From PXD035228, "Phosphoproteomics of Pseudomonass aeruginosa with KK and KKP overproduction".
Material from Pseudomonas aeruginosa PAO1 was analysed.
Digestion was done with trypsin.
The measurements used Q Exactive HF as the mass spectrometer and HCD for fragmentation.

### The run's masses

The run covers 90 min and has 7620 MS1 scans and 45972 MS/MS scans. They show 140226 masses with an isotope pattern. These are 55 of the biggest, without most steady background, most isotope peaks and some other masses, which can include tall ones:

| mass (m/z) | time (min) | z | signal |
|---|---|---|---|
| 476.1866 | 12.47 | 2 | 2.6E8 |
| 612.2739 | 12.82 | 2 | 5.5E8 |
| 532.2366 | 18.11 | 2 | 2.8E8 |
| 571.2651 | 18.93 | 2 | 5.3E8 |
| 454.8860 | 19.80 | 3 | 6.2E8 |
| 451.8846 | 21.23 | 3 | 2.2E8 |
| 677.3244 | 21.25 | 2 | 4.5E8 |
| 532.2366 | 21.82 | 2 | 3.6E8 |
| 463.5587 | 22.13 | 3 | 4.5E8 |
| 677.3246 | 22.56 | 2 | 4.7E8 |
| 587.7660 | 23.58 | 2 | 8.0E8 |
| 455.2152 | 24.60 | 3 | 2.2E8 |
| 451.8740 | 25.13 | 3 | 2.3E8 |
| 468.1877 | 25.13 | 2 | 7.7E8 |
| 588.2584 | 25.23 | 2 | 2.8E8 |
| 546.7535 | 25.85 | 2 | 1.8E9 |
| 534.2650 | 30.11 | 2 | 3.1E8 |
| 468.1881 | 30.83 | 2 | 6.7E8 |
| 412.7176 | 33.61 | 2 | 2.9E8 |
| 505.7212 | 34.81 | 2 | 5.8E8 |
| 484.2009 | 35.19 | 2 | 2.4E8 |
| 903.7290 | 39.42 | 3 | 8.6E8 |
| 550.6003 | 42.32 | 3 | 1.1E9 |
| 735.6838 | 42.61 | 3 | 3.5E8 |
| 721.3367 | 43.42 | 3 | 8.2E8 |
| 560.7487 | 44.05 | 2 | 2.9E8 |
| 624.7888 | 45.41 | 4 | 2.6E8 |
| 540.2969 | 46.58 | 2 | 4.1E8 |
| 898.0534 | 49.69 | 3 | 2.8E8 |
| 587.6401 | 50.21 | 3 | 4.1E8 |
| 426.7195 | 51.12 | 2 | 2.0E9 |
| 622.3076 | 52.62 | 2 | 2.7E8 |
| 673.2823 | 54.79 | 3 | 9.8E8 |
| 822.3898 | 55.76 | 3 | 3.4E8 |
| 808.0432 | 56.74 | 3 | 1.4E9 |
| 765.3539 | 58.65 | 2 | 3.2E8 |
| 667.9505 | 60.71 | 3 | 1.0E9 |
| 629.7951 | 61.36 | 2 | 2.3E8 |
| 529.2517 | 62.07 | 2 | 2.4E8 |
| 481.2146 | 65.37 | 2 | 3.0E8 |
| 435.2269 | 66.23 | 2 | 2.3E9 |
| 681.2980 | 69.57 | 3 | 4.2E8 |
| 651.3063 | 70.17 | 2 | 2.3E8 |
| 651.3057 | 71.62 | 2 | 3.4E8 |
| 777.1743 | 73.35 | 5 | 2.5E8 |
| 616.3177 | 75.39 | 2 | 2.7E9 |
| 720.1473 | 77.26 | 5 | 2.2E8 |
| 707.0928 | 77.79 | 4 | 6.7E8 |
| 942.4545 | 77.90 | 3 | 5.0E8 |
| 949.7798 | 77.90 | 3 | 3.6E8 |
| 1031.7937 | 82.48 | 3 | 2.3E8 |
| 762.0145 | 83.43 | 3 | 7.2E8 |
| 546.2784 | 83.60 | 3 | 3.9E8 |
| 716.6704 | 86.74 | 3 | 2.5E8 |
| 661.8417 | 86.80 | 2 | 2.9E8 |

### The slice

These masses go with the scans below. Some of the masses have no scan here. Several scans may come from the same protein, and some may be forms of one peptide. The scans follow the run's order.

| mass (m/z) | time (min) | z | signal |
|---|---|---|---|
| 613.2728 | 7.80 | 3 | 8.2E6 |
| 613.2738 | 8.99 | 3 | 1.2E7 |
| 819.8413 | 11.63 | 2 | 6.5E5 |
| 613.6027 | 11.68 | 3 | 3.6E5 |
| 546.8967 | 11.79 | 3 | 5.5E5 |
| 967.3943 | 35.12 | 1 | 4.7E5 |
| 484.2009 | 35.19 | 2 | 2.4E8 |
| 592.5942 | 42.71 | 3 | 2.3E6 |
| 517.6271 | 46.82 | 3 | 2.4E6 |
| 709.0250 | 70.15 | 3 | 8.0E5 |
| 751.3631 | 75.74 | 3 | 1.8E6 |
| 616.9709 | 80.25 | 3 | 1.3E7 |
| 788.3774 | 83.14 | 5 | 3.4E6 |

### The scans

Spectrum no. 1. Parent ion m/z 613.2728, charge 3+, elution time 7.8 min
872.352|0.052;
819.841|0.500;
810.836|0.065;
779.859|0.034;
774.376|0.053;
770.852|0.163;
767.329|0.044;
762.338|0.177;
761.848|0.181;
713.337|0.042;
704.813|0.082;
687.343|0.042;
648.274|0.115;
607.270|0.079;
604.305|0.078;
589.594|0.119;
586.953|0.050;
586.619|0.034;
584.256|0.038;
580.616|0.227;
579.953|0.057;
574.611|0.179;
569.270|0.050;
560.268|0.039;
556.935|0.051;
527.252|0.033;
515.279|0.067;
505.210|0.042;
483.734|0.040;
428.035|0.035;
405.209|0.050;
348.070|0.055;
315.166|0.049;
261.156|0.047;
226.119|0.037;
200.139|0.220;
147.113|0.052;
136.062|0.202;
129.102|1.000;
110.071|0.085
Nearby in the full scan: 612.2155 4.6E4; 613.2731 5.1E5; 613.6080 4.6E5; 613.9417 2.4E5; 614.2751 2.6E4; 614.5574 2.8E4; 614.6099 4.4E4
Peptide candidates:
1. AKDDISQAHST[+79.9663]AQGSNK (95%)
From: Probable outer membrane protein (PA1288, Q9I456)
Fragment matches:
129.102,y1-18
819.841,y15^2
580.616,prec-98^3
200.139,b2
770.852,y15-98^2
589.594,y16^3
648.274,y12^2
110.071,imm(H)
704.813,y13^2
607.270,prec-18^3
604.305,y6
810.836,y15-18^2
774.376,y8-98
872.352,y8
147.113,y1
405.209,y4
315.166,b3
261.156,y2
687.343,y7-98
505.210,y9^2
713.337,y14-98^2
483.734,b9^2
527.252,b10^2

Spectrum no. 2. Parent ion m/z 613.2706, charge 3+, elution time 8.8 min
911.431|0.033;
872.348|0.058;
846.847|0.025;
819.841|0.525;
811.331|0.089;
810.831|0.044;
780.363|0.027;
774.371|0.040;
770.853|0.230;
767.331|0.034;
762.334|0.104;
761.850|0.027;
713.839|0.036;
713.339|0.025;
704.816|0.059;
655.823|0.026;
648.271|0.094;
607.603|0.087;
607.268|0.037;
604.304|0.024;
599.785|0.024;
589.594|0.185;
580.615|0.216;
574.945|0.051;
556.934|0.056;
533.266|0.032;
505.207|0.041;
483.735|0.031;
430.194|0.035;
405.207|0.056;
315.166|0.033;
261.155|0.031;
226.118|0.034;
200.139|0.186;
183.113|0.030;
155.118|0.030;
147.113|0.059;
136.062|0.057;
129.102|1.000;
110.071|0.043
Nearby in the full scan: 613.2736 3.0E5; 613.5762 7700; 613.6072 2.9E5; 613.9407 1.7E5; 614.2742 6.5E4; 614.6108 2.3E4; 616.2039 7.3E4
Same precursor as scan 1. Shared peaks include scan 1's y4, y6, y8, y9^2, y12^2, y13^2, y15^2 and y16^3.
Peptide candidates:
1. AKDDISQAHST[+79.9663]AQGSNK (55%)
2. AKDDISQAHS[+79.9663]TAQGSNK (45%)
Same sequence; the site is what is uncertain.
From: Probable outer membrane protein (PA1288, Q9I456)
Fragment matches under the best match:
129.102,y1-18
819.841,y15^2
770.853,y15-98^2
580.615,prec-98^3
200.139,b2
589.594,y16^3
762.334,y14^2
648.271,y12^2
811.331,y15-17^2
607.603,prec-17^3
147.113,y1
704.816,y13^2
872.348,y8
405.207,y4
810.831,y15-18^2
110.071,imm(H)
505.207,y9^2
774.371,y8-98
607.268,prec-18^3
713.839,y14-98^2 M+1
430.194,b4
315.166,b3
911.431,y9-98
533.266,y5
261.155,y2
483.735,b9^2
183.113,b2-17
655.823,y13-98^2
713.339,y14-98^2
604.304,y6

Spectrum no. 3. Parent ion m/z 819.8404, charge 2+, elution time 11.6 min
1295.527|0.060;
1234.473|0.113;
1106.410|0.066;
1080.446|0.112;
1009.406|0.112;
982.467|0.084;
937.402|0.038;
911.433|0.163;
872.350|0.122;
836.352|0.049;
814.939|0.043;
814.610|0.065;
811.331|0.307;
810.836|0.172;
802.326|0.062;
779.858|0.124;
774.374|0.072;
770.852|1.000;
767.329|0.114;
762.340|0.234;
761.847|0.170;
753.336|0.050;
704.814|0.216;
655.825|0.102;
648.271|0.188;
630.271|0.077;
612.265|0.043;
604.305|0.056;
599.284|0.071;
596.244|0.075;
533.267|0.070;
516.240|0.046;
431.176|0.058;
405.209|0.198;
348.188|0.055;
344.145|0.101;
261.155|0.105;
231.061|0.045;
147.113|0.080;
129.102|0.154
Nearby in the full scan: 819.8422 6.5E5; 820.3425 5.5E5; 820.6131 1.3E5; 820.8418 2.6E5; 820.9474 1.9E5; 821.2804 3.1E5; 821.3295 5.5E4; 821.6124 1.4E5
Against scan 1, the neutral mass is about 199.13 Da lighter. Shared peaks include that scan's y1, y2, y4, y6, y8, y12^2 and y13^2.
Peptide candidates:
1. DDISQAHS[+79.9663]TAQGSNK (70%)
2. DDISQAHST[+79.9663]AQGSNK (30%)
Same sequence; the site is what is uncertain.
From: Probable outer membrane protein (PA1288, Q9I456)
Fragment matches under the best match:
770.852,prec-98^2
811.331,prec-17^2
704.814,y13^2
405.209,y4
648.271,y12^2
810.836,prec-18^2
911.433,y9-98
129.102,y1-18
872.350,y8
767.329,b7
1234.473,b11
1080.446,y10
1009.406,y9
261.155,y2
655.825,y13-98^2
344.145,b3
982.467,y10-98
147.113,y1
630.271,b6
596.244,y11-17^2
774.374,y8-98
599.284,y12-98^2
533.267,y5
1106.410,b10
1295.527,y12
431.176,b4
604.305,y6
348.188,y3
836.352,b8-98
516.240,y5-17
231.061,b2
612.265,b6-18
937.402,b9-98

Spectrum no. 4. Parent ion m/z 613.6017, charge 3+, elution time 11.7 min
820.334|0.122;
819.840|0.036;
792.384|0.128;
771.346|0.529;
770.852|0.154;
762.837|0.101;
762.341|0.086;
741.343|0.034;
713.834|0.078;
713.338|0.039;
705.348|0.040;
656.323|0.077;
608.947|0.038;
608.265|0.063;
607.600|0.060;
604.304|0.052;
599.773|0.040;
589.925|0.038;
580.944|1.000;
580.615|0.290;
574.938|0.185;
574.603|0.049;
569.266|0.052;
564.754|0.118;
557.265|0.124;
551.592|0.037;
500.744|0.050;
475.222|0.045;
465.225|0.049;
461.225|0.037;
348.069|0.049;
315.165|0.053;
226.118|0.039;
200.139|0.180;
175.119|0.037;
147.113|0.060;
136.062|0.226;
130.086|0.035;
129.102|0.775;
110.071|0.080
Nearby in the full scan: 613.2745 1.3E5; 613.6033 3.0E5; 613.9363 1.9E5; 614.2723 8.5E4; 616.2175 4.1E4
Relative to scan 1, the neutral mass is about 0.99 Da heavier. Recurring here: that scan's b2, b3, y1 and y6. Shifted by that mass, divided by the ion's charge: scan 1's y15^2 to 820.334, y16^3 to 589.925.
Peptide candidates:
1. AKDDIS[+79.9663]Q[+0.9840]AHSTAQGSNK (90%)
From: Probable outer membrane protein (PA1288, Q9I456)
Fragment matches:
580.944,prec-98^3
129.102,y1-18
771.346,y15-98^2
200.139,b2
792.384,y8
820.334,y15^2
110.071,imm(H)
713.834,y14-98^2
656.323,y13-98^2
147.113,y1
607.600,prec-18^3
315.165,b3
569.266,b11-98^2
604.304,y6
500.744,y10^2
465.225,y9^2
475.222,b9-98^2
705.348,y7
599.773,y12-98^2
589.925,y16^3
130.086,y1-17
741.343,b7-98

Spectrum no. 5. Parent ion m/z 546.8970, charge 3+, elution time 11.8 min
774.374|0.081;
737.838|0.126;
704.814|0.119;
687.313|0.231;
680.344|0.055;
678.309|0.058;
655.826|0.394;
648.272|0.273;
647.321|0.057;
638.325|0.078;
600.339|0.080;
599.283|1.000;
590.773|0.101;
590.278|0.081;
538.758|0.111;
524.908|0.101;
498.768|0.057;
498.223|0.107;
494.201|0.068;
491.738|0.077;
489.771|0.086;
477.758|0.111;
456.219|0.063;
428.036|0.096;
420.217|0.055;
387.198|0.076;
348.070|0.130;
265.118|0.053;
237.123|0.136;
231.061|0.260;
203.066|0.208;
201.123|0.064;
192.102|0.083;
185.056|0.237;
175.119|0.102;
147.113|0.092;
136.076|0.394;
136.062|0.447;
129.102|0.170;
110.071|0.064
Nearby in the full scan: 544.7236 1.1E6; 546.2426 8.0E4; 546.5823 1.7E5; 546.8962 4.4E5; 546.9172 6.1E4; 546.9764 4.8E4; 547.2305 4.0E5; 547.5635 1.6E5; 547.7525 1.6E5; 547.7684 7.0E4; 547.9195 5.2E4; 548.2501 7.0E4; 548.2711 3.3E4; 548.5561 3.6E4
Against scan 1, the neutral mass is about 199.13 Da lighter. The peaks in common include scan 1's y1, y12^2 and y13^2.
Peptide candidates:
1. DDISQAHSTAQGS[+79.9663]NK (75%)
2. DDISQAHST[+79.9663]AQGSNK (10%)
3. DDISQAHS[+79.9663]TAQGSNK (10%)
Same sequence; the site is what is uncertain.
From: Probable outer membrane protein (PA1288, Q9I456)
Fragment matches under the best match:
599.283,y12-98^2
655.826,y13-98^2
648.272,y12^2
231.061,b2
203.066,a2
129.102,y1-18
704.814,y13^2
147.113,y1
774.374,y8-98
491.738,y10-98^2
387.198,y4-98
110.071,imm(H)
201.123,int. IS
456.219,y9-98^2

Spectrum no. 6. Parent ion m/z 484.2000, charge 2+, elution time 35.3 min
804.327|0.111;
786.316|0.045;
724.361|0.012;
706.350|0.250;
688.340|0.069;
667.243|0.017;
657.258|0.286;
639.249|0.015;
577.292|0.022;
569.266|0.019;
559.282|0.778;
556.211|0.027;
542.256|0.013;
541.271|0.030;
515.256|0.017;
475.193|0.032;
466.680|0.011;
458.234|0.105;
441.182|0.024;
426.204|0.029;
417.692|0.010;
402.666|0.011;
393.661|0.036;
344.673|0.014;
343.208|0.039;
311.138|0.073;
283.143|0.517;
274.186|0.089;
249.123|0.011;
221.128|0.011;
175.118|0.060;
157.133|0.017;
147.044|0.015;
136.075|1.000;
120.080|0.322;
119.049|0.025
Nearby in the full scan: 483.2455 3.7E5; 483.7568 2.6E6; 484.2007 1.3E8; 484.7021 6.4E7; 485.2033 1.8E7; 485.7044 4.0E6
Peptide candidates:
1. YFTDS[+79.9663]VR (99%)
From: Outer membrane porin F (oprF, P13794)
Fragment matches:
136.075,imm(Y)
559.282,y5-98
283.143,a2
120.080,imm(F)
657.258,y5
706.350,y6-98
804.327,y6
458.234,y4-98
274.186,y2
311.138,b2
175.118,y1
786.316,y6-18
343.208,y3-98
393.661,y6-18^2
475.193,prec-18^2
556.211,y4
441.182,y3
639.249,y5-18
402.666,y6^2
221.128,int. FT-28
249.123,int. FT

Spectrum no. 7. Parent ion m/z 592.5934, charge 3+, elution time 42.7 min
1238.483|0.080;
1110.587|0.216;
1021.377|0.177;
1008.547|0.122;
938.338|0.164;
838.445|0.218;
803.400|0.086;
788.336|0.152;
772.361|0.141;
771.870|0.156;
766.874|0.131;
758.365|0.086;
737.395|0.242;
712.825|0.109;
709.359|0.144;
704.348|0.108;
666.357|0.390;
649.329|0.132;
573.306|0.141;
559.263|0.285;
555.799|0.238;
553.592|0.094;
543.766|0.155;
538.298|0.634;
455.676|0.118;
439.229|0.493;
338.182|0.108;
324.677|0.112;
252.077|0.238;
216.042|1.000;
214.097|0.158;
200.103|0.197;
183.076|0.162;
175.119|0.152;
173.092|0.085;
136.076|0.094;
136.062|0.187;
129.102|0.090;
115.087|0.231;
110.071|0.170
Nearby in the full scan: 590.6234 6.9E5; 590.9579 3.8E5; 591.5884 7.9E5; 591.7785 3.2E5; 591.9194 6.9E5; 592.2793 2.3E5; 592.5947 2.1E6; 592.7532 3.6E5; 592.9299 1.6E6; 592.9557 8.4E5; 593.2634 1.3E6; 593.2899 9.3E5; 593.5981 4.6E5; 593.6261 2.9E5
Peptide candidates:
1. Y[+79.9663]DNSAHGLTAQVTYR (95%)
From: Probable outer membrane protein (PA1288, Q9I456)
Fragment matches:
216.042,a1
538.298,y4
439.229,y3
666.357,y5
737.395,y6
838.445,y7
200.103,int. AQ
1021.377,b9-18
110.071,imm(H)
938.338,b8
175.119,y1
709.359,y13^2
573.306,y10^2
649.329,y5-17
766.874,y14^2
1008.547,y9
324.677,y5-18^2
338.182,y2
136.076,imm(Y)
758.365,y14-17^2
173.092,int. TA
1238.483,b11

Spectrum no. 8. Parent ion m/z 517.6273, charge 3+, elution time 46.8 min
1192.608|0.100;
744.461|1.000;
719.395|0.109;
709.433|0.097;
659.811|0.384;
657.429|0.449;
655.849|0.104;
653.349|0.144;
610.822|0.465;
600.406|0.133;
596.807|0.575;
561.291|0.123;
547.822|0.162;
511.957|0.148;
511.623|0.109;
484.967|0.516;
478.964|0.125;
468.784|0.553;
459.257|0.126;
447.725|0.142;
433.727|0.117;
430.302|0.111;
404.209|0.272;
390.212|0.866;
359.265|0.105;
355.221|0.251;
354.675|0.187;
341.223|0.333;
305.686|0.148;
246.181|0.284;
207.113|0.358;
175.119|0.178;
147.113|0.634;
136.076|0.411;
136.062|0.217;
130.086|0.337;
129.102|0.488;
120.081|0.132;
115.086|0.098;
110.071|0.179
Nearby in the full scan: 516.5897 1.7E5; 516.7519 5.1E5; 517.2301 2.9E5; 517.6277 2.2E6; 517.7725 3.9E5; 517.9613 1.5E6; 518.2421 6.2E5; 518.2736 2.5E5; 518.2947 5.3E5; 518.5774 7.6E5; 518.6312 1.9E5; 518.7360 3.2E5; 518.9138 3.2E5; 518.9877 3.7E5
Peptide candidates:
1. LKRT[+79.9663]EVSGGLAIVK (99%)
From: Probable outer membrane protein (PA1288, Q9I456)
Fragment matches:
744.461,y8
147.113,y1
596.807,b11^2
484.967,prec-98^3
129.102,y1-18
657.429,y7
130.086,y1-17
246.181,y2
404.209,b6^2
355.221,b6-98^2
354.675,b5^2
547.822,b11-98^2
305.686,b5-98^2
511.957,prec-18^3 M+1
653.349,b12^2
447.725,b7^2
600.406,y6
561.291,b10^2
430.302,y4
511.623,prec-18^3
719.395,y13^2
359.265,y3
1192.608,b11
709.433,b6-98

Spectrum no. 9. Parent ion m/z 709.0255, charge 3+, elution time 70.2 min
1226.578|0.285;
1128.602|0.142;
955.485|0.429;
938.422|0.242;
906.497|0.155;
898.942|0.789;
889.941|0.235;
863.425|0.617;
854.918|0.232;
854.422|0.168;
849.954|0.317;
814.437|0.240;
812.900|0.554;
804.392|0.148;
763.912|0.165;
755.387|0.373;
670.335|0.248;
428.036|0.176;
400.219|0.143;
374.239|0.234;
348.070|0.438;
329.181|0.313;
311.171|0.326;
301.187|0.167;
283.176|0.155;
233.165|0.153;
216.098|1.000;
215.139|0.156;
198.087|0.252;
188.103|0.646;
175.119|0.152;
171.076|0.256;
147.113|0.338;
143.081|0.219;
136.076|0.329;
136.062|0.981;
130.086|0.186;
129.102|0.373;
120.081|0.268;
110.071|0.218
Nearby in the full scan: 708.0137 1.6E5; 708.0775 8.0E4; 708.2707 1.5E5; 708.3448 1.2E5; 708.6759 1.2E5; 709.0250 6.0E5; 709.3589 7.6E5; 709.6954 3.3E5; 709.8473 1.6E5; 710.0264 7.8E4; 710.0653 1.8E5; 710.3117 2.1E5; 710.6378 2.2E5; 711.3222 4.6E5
Peptide candidates:
1. NTLATN[+0.9840]GLLGSNGDT[+79.9663]KINIK (90%)
From: Probable outer membrane protein (PA1288, Q9I456)
Fragment matches:
216.098,b2
898.942,y17^2
188.103,a2
863.425,y16^2
812.900,y15^2
955.485,y18^2
755.387,y14^2
129.102,y1-18
147.113,y1
311.171,b3-18
849.954,y17-98^2
329.181,b3
1226.578,y11
198.087,b2-18
670.335,y12^2
814.437,y16-98^2
889.941,y17-18^2
374.239,y3
854.918,y16-17^2
130.086,y1-17
854.422,y16-18^2
301.187,a3
763.912,y15-98^2
215.139,int. TL
906.497,y18-98^2
804.392,y15-17^2
400.219,b4
1128.602,y11-98

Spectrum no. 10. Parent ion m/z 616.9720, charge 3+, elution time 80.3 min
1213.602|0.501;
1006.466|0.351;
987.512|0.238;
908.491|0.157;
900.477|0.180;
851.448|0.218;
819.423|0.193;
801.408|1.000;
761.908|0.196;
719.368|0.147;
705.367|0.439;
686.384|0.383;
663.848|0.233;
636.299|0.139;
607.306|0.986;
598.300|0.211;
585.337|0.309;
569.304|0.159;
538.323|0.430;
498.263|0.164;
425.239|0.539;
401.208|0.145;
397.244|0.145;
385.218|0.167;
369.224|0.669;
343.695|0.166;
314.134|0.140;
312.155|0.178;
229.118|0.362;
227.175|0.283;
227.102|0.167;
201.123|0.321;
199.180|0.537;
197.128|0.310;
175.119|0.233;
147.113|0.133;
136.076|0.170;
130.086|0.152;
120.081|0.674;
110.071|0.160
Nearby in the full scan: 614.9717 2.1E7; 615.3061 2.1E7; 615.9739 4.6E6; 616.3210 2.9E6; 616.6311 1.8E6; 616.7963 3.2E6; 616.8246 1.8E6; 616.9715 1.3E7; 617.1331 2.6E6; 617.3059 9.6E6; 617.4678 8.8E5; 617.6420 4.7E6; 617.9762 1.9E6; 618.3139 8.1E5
Peptide candidates:
1. LDIT[+79.9663]LPESVDTSITHK (99%)
From: Probable outer membrane protein (PA1288, Q9I456)
Fragment matches:
801.408,y7
607.306,y11^2
425.239,b4-98
1213.602,y11
705.367,y13-98^2
538.323,b5-98
686.384,y6
229.118,b2
201.123,a2
585.337,y5
987.512,y9
663.848,y12^2
851.448,b8-98
598.300,y11-18^2
761.908,y14-98^2
819.423,y15-98^2
900.477,y8
227.102,int. PE
385.218,y3
343.695,y6^2
110.071,imm(H)
130.086,y1-17
401.208,y7^2
314.134,int. PES
636.299,b5
147.113,y1

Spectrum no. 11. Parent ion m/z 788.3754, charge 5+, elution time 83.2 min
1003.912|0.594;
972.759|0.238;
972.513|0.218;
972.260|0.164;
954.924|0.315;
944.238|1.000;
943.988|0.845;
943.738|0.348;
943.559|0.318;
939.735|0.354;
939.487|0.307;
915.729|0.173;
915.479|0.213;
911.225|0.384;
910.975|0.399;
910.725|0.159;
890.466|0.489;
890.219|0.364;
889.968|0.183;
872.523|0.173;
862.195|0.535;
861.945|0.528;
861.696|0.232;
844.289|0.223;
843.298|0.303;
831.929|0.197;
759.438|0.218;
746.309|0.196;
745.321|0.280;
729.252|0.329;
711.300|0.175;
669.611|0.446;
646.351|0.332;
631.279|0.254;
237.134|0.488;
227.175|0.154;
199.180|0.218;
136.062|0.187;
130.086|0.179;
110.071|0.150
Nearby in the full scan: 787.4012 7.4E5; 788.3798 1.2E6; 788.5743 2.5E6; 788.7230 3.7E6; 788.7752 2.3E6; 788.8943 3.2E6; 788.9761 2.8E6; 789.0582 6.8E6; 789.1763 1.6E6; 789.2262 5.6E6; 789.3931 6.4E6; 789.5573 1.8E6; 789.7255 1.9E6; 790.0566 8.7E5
Peptide candidates:
1. IN[+0.9840]IKGDDTAIGY[+79.9663]NVGVM[+15.9949]VDLTDDTTWGLTYHSKVK with an M+1 precursor (10%)
2. INIKGDDTAIGYNVGVM[+15.9949]VDLTDDTTWGLTY[+79.9663]HSKVK with an M+2 precursor (10%)
3. INIKGDDTAIGY[+79.9663]N[+0.9840]VGVM[+15.9949]VDLTDDTTWGLTYHSKVK with an M+1 precursor (10%)
4. INIKGDDTAIGY[+79.9663]NVGVM[+15.9949]VDLTDDTTWGLTYHSKVK with an M+2 precursor (5%)
5. something else (65%)
From: Probable outer membrane protein (PA1288, Q9I456), if the peptide is right
Fragment matches under the best match:
130.086,y1-17
110.071,imm(H)

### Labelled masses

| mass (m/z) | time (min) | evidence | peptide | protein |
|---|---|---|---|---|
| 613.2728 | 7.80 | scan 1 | AKDDISQAHST[+79.9663]AQGSNK | Probable outer membrane protein (Q9I456) |
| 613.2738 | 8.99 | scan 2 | AKDDISQAHST[+79.9663]AQGSNK (site uncertain) | Probable outer membrane protein (Q9I456) |
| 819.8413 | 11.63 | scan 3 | DDISQAHS[+79.9663]TAQGSNK (site uncertain) | Probable outer membrane protein (Q9I456) |
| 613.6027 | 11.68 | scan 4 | AKDDIS[+79.9663]Q[+0.9840]AHSTAQGSNK | Probable outer membrane protein (Q9I456) |
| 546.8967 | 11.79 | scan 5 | DDISQAHSTAQGS[+79.9663]NK (site uncertain) | Probable outer membrane protein (Q9I456) |
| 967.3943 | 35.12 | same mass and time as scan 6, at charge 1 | YFTDS[+79.9663]VR | oprF |
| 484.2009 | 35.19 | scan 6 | YFTDS[+79.9663]VR | oprF |
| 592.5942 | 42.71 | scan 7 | Y[+79.9663]DNSAHGLTAQVTYR | Probable outer membrane protein (Q9I456) |
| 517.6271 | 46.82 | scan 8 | LKRT[+79.9663]EVSGGLAIVK | Probable outer membrane protein (Q9I456) |
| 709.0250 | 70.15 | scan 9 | NTLATN[+0.9840]GLLGSNGDT[+79.9663]KINIK | Probable outer membrane protein (Q9I456) |
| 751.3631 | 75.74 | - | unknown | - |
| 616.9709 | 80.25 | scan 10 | LDIT[+79.9663]LPESVDTSITHK | Probable outer membrane protein (Q9I456) |
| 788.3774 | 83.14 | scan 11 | IN[+0.9840]IKGDDTAIGY[+79.9663]NVGVM[+15.9949]VDLTDDTTWGLTYHSKVK with an M+1 precursor (only a guess) | Probable outer membrane protein (Q9I456), if the peptide is right |

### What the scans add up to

- Scans 1, 2, 3, 4, 5, 7, 8, 9 and 10: 6 peptides of Probable outer membrane protein (PA1288, Q9I456). These scans cover residues 63-93, 180-199, 256-271 and 409-423 of its 424 residues. Scan 11 may belong here too.